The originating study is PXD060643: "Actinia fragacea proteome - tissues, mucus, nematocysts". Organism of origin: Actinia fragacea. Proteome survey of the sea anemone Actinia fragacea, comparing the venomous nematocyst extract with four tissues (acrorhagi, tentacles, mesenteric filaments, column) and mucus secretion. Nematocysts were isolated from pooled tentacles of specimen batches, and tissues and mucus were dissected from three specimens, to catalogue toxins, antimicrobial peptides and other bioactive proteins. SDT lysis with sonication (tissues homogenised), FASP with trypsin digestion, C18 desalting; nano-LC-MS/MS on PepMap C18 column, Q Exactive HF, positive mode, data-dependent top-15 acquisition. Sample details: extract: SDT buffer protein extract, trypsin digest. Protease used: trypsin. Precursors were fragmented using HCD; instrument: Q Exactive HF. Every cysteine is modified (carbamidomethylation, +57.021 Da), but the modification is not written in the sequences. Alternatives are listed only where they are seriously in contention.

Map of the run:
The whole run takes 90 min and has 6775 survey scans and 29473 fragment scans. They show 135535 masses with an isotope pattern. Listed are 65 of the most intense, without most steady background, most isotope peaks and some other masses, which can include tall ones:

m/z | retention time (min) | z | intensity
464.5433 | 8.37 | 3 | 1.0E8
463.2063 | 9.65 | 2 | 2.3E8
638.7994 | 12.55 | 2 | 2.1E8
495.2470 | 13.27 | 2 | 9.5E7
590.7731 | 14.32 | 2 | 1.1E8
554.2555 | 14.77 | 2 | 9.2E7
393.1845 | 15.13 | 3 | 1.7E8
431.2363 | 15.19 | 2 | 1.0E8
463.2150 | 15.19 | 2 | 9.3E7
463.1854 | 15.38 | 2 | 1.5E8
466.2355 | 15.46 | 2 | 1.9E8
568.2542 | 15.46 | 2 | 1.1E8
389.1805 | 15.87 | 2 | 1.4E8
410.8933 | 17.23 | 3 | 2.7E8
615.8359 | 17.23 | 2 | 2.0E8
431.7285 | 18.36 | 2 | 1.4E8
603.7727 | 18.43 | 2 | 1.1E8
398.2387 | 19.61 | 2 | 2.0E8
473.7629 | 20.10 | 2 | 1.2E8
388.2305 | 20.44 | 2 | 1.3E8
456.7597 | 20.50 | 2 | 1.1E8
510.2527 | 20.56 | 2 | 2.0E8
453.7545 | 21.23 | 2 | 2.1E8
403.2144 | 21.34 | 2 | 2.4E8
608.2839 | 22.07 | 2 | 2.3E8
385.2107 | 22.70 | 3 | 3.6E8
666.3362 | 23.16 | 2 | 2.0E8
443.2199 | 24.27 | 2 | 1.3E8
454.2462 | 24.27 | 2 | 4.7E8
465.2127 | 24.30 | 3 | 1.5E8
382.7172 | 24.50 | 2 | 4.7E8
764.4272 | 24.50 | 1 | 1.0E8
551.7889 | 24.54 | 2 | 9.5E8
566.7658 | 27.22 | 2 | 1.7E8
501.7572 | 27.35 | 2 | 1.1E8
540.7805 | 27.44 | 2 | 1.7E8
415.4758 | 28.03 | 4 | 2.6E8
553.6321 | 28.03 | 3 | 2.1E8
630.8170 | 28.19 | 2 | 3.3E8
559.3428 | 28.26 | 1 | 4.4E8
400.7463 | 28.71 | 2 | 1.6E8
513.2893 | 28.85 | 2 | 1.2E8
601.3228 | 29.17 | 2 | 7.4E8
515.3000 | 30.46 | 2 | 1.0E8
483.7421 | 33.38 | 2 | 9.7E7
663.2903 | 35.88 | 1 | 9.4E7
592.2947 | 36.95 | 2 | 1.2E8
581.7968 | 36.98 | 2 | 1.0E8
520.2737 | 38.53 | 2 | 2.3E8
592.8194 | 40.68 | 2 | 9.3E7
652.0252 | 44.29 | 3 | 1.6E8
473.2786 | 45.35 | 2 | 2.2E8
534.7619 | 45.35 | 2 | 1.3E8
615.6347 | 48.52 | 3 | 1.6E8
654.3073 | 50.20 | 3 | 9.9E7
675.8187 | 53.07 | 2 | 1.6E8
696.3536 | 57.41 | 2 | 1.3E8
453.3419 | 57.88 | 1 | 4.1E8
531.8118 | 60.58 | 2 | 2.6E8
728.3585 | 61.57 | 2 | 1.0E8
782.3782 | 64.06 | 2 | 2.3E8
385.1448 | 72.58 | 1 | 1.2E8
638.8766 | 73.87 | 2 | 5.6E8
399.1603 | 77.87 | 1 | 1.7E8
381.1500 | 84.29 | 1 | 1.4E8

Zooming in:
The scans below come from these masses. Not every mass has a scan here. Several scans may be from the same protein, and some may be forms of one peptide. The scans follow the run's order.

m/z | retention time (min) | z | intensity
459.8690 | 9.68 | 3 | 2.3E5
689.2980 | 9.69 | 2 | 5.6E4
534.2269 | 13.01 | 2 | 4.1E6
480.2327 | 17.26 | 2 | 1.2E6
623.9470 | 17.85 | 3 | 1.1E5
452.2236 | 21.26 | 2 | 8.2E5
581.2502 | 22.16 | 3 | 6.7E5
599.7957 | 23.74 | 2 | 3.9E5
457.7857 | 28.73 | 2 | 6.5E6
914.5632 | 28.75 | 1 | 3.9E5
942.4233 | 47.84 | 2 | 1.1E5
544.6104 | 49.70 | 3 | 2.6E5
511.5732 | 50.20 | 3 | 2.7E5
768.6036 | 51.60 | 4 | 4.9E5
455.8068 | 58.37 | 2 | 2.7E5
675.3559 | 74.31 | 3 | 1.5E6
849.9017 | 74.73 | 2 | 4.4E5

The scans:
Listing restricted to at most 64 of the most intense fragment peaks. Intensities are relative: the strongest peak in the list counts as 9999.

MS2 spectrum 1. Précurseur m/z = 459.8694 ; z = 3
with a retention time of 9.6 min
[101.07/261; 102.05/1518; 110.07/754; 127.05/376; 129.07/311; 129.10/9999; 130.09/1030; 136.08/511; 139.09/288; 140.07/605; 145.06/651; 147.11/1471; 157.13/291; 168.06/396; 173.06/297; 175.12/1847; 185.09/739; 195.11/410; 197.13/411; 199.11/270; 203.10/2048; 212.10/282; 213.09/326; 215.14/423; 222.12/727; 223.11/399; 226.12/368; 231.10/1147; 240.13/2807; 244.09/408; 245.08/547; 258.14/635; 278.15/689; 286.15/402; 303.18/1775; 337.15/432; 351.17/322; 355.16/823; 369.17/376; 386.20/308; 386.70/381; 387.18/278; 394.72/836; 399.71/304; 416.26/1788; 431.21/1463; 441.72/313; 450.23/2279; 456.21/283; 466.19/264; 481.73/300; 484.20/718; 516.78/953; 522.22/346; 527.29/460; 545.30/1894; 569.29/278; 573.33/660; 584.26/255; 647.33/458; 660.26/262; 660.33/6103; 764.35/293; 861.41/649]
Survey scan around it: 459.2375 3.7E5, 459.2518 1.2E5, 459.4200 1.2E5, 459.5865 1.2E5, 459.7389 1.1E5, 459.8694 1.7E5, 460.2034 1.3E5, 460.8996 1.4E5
Peptide call: DGNETPNKDEMK
Conf.: probable
Source protein: Uncharacterized protein LOC116297682 (LOC116297682, A0A6P8HZL6, Actinia tenebrosa)
What each peak is: y1 (147.11); y2 (278.15); y4 (522.22); y6 (764.35); y7 (861.41); y7(2+) (431.21); y8(2+) (481.73); b2 (173.06); y1-18 (129.10); y1-17 (130.09); a2 (145.06); immonium E (102.05)

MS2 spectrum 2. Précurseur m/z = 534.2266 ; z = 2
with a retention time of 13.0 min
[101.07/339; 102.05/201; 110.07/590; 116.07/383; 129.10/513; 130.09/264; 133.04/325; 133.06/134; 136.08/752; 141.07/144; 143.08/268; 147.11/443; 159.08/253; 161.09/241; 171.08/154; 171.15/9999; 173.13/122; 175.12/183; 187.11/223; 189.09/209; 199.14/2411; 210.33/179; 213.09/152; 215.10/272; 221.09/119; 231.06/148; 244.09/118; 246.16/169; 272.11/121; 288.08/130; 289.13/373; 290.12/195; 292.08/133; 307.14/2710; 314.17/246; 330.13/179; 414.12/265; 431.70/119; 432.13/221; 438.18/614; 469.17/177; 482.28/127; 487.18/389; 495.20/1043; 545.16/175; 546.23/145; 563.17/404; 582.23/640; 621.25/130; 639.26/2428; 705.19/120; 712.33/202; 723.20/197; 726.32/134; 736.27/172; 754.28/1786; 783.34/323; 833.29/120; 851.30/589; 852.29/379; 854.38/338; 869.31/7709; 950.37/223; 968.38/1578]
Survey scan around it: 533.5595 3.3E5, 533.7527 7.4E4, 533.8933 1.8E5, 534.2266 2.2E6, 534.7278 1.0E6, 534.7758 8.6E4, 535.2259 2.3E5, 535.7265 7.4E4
Peptide call: no confident match

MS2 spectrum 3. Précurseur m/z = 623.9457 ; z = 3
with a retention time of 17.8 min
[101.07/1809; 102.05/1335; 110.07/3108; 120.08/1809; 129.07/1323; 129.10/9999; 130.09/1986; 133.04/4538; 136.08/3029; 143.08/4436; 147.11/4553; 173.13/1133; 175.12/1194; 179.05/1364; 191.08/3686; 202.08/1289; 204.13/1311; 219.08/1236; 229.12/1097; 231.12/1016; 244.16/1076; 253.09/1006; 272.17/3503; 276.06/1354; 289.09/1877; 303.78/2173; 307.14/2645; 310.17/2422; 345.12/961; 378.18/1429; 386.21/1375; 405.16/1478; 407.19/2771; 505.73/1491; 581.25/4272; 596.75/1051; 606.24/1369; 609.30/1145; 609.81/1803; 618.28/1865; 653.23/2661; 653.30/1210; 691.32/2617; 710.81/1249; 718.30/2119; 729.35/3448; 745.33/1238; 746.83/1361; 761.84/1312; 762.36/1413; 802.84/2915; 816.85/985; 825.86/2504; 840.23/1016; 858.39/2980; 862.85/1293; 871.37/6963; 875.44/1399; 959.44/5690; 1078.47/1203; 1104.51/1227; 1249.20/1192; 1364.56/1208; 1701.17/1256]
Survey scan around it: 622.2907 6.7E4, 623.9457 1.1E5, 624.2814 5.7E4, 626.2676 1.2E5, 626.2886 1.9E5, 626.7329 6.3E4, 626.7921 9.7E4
Peptide call: KHDRPGYSYICDACK
Conf.: probable
Source protein: Uncharacterized protein LOC116297682 (LOC116297682, A0A6P8HZL6, Actinia tenebrosa)
What each peak is: y1 (147.11); y2 (307.14); y3 (378.18); y5 (653.23); y12(2+) (745.33); y13(2+) (802.84); y14(2+) (871.37); y14(3+) (581.25); b9 (1104.51); b10(2+) (609.30); b12(2+) (746.83); y1-18 (129.10); y1-17 (130.09); y14-17(2+) (862.85); parent-17(3+) (618.28); immonium H (110.07); immonium C(cam) (133.04); immonium Y (136.08)

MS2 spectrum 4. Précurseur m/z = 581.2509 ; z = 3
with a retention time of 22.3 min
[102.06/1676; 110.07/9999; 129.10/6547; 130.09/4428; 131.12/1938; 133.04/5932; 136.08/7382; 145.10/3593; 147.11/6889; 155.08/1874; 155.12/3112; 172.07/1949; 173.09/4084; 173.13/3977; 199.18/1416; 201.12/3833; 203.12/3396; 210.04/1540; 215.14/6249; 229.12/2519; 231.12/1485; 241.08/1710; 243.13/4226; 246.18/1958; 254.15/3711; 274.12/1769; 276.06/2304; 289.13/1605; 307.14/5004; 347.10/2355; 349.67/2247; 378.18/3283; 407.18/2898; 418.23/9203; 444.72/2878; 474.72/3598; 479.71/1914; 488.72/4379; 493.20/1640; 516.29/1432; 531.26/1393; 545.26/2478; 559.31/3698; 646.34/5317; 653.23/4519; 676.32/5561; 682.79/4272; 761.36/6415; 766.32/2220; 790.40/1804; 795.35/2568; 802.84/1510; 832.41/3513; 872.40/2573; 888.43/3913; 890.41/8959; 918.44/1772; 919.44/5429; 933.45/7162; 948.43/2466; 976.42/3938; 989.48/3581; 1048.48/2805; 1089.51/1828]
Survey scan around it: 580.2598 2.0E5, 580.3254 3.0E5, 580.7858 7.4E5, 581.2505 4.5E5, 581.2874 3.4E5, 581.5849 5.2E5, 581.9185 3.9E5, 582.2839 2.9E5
Relative to scan 3, this peptide measures about 128.08 Da lighter. Recurring here: scan 3's y1, y2, y3, y5 and y13(2+). Moved by the same mass, divided by the ion's charge: scan 3's b9 to 976.42 (b8 here), b10(2+) to 545.26 (b9(2+) here), b12(2+) to 682.79 (b11(2+) here).
Peptide call: HDRPGYSYICDACK
Conf.: confident
Source protein: Uncharacterized protein LOC116297682 (LOC116297682, A0A6P8HZL6, Actinia tenebrosa)
What each peak is: y1 (147.11); y2 (307.14); y3 (378.18); y4 (493.20); y5 (653.23); y6 (766.32); y13(2+) (802.84); b7(2+) (407.18); b8 (976.42); b8(2+) (488.72); b9 (1089.51); b9(2+) (545.26); b11(2+) (682.79); y1-18 (129.10); y1-17 (130.09); y2-18 (289.13); b7-18 (795.35); b8-18(2+) (479.71); a8 (948.43); CDA internal (347.10); immonium H (110.07); immonium C(cam) (133.04); immonium Y (136.08)

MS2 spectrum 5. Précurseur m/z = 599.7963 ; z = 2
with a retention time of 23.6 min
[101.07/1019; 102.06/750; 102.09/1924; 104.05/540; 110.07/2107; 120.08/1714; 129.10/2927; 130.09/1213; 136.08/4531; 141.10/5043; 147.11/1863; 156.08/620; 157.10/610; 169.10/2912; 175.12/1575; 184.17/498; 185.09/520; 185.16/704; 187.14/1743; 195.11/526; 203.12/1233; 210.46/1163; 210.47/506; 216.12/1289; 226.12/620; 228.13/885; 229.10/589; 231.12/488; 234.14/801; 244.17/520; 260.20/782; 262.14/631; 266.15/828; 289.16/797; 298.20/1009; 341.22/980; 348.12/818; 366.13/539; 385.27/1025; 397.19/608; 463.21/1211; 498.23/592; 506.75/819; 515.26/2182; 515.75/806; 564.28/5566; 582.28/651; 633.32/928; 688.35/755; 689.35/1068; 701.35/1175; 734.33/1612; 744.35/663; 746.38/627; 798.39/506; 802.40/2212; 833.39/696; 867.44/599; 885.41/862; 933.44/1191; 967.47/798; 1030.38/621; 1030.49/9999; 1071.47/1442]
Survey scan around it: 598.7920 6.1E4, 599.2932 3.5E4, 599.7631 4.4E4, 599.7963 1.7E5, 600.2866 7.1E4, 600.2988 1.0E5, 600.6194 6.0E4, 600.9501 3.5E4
Peptide call: APPMTSVPEGGR
Conf.: confident
Source protein: Inactive rhomboid protein 1-like isoform X1 (LOC116291191, A0A6P8HNC9, Actinia tenebrosa)
What each peak is: y1 (175.12); y3 (289.16); y5 (515.26); y7 (701.35); y8 (802.40); y9 (933.44); y10 (1030.49); y10(2+) (515.75); y11(2+) (564.28); b2 (169.10); b3 (266.15); b4 (397.19); b5 (498.23); y10-18(2+) (506.75); a2 (141.10); PP internal (195.11); PM internal (229.10); immonium E (102.06); immonium M (104.05)

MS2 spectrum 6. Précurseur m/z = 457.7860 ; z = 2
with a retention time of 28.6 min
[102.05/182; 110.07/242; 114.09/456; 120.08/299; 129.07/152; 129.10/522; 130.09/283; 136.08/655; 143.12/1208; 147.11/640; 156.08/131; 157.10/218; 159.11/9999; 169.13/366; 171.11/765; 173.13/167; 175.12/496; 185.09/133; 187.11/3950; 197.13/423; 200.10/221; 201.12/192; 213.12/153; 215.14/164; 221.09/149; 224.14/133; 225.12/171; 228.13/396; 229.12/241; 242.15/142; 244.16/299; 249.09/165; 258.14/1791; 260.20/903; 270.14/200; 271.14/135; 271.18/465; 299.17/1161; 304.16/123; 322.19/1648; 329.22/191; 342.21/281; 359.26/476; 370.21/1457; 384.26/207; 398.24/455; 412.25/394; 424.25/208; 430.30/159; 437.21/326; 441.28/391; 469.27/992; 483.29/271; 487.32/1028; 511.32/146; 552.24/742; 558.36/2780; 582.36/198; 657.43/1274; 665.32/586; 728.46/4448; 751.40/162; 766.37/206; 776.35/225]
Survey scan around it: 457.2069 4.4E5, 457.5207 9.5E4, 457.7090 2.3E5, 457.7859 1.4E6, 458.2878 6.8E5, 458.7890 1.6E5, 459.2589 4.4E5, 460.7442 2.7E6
Peptide call: SVAVAGAVIK
Conf.: confident
Source protein: DELTA-actitoxin-Afr1d (P0DUW9, Actinia fragacea)
What each peak is: y1 (147.11); y2 (260.20); y3 (359.26); y4 (430.30); y5 (487.32); y5(2+) (244.16); y6 (558.36); y7 (657.43); y7(2+) (329.22); y8 (728.46); b2 (187.11); b3 (258.14); y1-18 (129.10); y1-17 (130.09); a2 (159.11); AG internal (129.07); VA-28 internal (143.12); VA internal (171.11); AGA internal (200.10); VAG internal (228.13); AVA internal (242.15); AVAG internal (299.17)

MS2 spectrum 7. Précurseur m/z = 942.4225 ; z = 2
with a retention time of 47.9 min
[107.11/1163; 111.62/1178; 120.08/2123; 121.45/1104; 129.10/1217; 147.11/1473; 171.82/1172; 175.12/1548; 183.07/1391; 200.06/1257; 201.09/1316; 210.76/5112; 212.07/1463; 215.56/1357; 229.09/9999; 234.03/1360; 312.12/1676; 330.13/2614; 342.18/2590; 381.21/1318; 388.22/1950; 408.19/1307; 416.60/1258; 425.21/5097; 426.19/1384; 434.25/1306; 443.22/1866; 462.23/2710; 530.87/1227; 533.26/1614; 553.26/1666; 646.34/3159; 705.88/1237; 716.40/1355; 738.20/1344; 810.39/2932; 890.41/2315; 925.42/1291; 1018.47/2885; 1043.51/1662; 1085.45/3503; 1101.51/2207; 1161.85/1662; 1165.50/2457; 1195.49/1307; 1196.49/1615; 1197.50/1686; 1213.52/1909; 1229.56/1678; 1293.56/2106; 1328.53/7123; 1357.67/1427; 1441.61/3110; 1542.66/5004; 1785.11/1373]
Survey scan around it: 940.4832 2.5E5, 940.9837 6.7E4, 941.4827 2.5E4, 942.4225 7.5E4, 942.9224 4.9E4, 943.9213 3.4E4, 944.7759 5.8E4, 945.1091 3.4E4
Peptide call: NNLTLDQCDSGLGDSFK
Conf.: confident
Source protein: B-cell lymphoma 3 protein-like (LOC116294335, A0A6P8HYP4, Actinia tenebrosa)
What each peak is: y1 (147.11); y3 (381.21); y5 (553.26); y8 (810.39); y9 (925.42); y10 (1085.45); y11 (1213.52); y12 (1328.53); y13 (1441.61); y14 (1542.66); b2 (229.09); b3 (342.18); b4 (443.22); y1-18 (129.10); y11-18 (1195.49); y11-17 (1196.49); b2-17 (212.07); b4-18 (425.21); b4-17 (426.19); immonium F (120.08); y11-17 isotope (1197.50)

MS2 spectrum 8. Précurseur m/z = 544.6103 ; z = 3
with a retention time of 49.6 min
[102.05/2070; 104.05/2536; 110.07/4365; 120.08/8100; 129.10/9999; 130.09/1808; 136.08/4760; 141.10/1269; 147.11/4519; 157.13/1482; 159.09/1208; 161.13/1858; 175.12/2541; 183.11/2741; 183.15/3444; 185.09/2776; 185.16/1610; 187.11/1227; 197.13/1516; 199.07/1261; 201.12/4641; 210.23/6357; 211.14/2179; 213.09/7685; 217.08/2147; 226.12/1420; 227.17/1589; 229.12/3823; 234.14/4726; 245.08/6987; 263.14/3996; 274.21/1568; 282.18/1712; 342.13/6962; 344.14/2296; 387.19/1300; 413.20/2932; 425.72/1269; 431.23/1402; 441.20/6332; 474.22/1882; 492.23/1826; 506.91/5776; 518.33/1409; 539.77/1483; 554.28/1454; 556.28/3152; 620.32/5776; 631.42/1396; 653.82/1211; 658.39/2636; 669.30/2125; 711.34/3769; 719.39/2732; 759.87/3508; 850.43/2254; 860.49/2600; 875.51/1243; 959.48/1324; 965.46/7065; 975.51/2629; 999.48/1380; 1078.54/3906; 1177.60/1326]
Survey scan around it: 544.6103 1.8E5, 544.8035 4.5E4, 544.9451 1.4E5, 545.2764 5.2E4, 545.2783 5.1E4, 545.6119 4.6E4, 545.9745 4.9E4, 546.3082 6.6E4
Peptide call: IPDEVIDM[Oxidation]VKEEAK
Conf.: confident
Source protein: U6 snRNA-associated Sm-like protein LSm4 (LOC116291920, A0A6P8HQR7, Actinia tenebrosa)
What each peak is: y1 (147.11); y7 (850.43); y7(2+) (425.72); y8 (965.46); y9 (1078.54); y9(2+) (539.77); y10 (1177.60); y11(2+) (653.82); y12(2+) (711.34); y13(2+) (759.87); y13(3+) (506.91); b2 (211.14); b5 (554.28); y1-18 (129.10); y1-17 (130.09); y2-17 (201.12); a2 (183.15); PDE internal (342.13); DEV internal (344.14); KEE internal (387.19); PDEV internal (441.20); PDEVID internal (669.30); immonium E (102.05); immonium M (104.05)

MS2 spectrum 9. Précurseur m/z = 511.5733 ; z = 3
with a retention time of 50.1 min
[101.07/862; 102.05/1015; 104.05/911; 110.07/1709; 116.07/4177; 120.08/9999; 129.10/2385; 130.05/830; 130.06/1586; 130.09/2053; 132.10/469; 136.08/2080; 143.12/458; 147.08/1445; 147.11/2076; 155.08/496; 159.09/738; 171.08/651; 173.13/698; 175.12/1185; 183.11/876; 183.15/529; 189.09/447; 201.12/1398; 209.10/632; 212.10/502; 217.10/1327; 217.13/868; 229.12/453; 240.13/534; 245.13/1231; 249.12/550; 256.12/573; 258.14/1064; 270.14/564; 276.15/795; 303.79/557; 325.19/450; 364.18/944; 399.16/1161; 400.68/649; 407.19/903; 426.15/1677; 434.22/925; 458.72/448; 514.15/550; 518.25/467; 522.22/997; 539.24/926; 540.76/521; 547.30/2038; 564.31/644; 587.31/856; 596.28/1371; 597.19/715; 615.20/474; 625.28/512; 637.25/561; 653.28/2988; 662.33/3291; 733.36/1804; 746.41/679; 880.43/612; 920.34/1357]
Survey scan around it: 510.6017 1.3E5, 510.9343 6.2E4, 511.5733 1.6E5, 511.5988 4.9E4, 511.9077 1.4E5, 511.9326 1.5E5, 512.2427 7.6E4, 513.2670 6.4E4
Peptide call: HACGLNFADLMQR
Conf.: confident
Source protein: Synaptic vesicle membrane protein VAT-1 homolog (LOC116295166, A0A6P8I1L8, Actinia tenebrosa)
What each peak is: y1 (175.12); y3 (434.22); y4 (547.30); y5 (662.33); y6 (733.36); y7 (880.43); b2 (209.10); b4 (426.15); b5 (539.24); b6 (653.28); b7(2+) (400.68); a6 (625.28); immonium Q (101.07); immonium M (104.05); immonium H (110.07); immonium F (120.08)

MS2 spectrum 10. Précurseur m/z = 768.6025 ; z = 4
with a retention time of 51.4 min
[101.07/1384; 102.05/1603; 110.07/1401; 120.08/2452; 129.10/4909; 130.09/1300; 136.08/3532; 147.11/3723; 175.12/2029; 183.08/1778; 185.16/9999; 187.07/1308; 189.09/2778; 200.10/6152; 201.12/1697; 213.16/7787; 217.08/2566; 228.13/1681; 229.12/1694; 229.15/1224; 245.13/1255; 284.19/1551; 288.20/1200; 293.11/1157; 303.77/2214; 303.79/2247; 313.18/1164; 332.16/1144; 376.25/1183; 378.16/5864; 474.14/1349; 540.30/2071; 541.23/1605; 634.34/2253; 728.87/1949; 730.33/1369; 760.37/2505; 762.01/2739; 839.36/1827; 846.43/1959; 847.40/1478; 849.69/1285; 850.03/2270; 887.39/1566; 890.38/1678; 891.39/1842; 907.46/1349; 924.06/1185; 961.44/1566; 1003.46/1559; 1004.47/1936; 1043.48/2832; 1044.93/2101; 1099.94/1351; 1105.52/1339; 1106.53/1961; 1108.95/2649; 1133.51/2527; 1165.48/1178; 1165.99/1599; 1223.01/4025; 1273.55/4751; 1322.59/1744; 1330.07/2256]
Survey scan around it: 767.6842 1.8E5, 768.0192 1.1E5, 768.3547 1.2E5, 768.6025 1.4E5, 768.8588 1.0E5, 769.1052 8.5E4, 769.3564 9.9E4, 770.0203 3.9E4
Peptide call: LVAQLTDLEECREDLDEDEYEETKK selected as M+1
Conf.: likely
Next best: LVAQ[Deamidated]LTDLEECREDLDEDEYEETKK - unlikely
Source protein: Protein LZIC-like (LOC116291430, A0A6P8HHN3, Actinia tenebrosa)
What each peak is, assuming the first: y1 (147.11); y3 (376.25); y5 (634.34); y17(2+) (1108.95); y19(2+) (1223.01); y21(2+) (1330.07); b2 (213.16); b3 (284.19); y1-18 (129.10); y1-17 (130.09); y14-17(2+) (891.39); y17-18(2+) (1099.94); a2 (185.16); AQL internal (313.18); immonium Q (101.07); immonium E (102.05); immonium Y (136.08)

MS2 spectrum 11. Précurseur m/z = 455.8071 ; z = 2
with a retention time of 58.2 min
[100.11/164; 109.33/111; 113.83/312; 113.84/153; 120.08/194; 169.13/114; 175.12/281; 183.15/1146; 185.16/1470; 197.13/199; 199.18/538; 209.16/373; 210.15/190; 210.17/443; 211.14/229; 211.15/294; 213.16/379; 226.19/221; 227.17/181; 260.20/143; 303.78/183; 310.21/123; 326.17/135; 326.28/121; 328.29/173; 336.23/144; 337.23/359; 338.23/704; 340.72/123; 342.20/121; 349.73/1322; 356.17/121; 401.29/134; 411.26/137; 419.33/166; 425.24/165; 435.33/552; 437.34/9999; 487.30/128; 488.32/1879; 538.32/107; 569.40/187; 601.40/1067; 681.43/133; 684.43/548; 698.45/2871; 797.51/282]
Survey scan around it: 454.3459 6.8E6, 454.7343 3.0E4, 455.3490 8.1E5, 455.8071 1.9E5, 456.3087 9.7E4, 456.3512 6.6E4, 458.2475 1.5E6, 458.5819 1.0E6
Peptide call: VLPLSLLR
Conf.: probable
Source protein: U6 snRNA-associated Sm-like protein LSm4 (LOC116291920, A0A6P8HQR7, Actinia tenebrosa)
What each peak is: y1 (175.12); y3 (401.29); y4 (488.32); y5 (601.40); y6 (698.45); y6(2+) (349.73); b2 (213.16); b3 (310.21); y6-17 (681.43); y6-18(2+) (340.72); a2 (185.16); LPLS internal (411.26)

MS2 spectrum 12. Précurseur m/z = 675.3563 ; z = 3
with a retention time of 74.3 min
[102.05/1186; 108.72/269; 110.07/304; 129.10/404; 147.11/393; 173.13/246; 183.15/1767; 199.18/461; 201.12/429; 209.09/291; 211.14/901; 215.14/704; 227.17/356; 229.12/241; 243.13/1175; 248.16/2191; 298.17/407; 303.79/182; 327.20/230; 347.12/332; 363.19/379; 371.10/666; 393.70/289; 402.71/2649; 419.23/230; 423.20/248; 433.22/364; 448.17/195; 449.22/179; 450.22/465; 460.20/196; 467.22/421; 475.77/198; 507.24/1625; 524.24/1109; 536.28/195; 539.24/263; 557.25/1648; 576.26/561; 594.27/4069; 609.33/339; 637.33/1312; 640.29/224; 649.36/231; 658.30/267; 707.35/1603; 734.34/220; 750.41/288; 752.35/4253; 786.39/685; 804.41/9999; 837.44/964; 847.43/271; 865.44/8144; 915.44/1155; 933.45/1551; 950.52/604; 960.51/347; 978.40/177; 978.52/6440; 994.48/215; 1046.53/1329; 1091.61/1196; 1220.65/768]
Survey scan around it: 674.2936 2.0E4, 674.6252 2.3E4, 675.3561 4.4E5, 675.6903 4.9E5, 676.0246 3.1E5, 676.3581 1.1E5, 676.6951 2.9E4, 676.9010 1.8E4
Peptide call: unassigned

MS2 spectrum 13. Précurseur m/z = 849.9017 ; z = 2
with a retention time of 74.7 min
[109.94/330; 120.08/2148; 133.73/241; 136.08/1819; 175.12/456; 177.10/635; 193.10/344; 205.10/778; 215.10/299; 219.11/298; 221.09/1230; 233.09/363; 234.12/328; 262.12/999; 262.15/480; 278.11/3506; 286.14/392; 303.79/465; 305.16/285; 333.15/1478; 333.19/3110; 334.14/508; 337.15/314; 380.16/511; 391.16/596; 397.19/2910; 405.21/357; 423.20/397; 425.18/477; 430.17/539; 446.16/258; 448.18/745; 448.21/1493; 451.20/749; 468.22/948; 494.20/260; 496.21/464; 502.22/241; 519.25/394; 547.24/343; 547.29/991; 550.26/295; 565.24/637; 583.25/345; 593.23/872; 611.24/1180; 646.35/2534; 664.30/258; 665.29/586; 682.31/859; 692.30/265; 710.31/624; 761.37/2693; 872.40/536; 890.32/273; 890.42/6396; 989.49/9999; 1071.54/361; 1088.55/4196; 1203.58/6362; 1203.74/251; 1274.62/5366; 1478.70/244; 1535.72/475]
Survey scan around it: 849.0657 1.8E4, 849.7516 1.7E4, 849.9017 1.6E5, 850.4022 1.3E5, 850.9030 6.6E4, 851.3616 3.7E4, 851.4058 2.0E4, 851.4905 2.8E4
Peptide call: YGGFADVVEDVVDASR
Conf.: confident
Source protein: Inactive rhomboid protein 1-like isoform X1 (LOC116291191, A0A6P8HNC9, Actinia tenebrosa)
What each peak is: y1 (175.12); y2 (262.15); y3 (333.19); y4 (448.21); y5 (547.29); y6 (646.35); y7 (761.37); y8 (890.42); y9 (989.49); y10 (1088.55); y11 (1203.58); y12 (1274.62); y14 (1478.70); y15 (1535.72); b2 (221.09); b3 (278.11); b4 (425.18); b5 (496.21); b6 (611.24); b7 (710.31); y8-18 (872.40); b6-18 (593.23); b7-18 (692.30); a2 (193.10); a4 (397.19); a5 (468.22); a6 (583.25); a7 (682.31); GF-28 internal (177.10); GF internal (205.10); DV internal (215.10); FA internal (219.11); GGF internal (262.12); ADV internal (286.14); GGFA internal (333.15); FAD internal (334.14); GFAD internal (391.16); immonium F (120.08); immonium Y (136.08)

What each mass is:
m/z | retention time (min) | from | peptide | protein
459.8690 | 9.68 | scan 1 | DGNETPNKDEMK | Uncharacterized protein LOC116297682 (A0A6P8HZL6)
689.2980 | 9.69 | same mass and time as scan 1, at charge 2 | DGNETPNKDEMK | Uncharacterized protein LOC116297682 (A0A6P8HZL6)
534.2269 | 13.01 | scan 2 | unassigned | -
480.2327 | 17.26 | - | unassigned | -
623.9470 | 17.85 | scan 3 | KHDRPGYSYICDACK | Uncharacterized protein LOC116297682 (A0A6P8HZL6)
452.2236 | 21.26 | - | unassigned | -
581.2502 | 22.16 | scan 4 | HDRPGYSYICDACK | Uncharacterized protein LOC116297682 (A0A6P8HZL6)
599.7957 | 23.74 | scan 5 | APPMTSVPEGGR | Inactive rhomboid protein 1-like isoform X1 (A0A6P8HNC9)
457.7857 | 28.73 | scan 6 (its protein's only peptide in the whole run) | SVAVAGAVIK | DELTA-actitoxin-Afr1d (P0DUW9) (rests on one peptide)
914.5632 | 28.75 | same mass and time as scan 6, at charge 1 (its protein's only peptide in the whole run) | SVAVAGAVIK | DELTA-actitoxin-Afr1d (P0DUW9) (rests on one peptide)
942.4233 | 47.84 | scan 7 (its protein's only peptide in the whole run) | NNLTLDQCDSGLGDSFK | B-cell lymphoma 3 protein-like (A0A6P8HYP4) (rests on one peptide)
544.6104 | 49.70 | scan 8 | IPDEVIDM[Oxidation]VKEEAK | U6 snRNA-associated Sm-like protein LSm4 (A0A6P8HQR7)
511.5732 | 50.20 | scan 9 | HACGLNFADLMQR | Synaptic vesicle membrane protein VAT-1 homolog (A0A6P8I1L8)
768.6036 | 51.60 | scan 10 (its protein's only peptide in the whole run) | LVAQLTDLEECREDLDEDEYEETKK selected as M+1 (uncertain) | Protein LZIC-like (A0A6P8HHN3) (rests on one peptide)
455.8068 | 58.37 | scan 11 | VLPLSLLR | U6 snRNA-associated Sm-like protein LSm4 (A0A6P8HQR7)
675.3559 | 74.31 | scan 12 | unassigned | -
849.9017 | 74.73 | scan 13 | YGGFADVVEDVVDASR | Inactive rhomboid protein 1-like isoform X1 (A0A6P8HNC9)

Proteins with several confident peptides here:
- Scans 1, 3 and 4: 3 peptides of Uncharacterized protein LOC116297682 (LOC116297682, A0A6P8HZL6, Actinia tenebrosa). These scans cover residues 26-37 and 72-86 of its 108 residues.
- Scans 5 and 13: 2 peptides of Inactive rhomboid protein 1-like isoform X1 (LOC116291191, A0A6P8HNC9, Actinia tenebrosa). These scans cover residues 147-162 and 218-229 of its 852 residues.
- Scans 8 and 11: 2 peptides of U6 snRNA-associated Sm-like protein LSm4 (LOC116291920, A0A6P8HQR7, Actinia tenebrosa). These scans cover residues 2-9 and 72-85 of its 136 residues.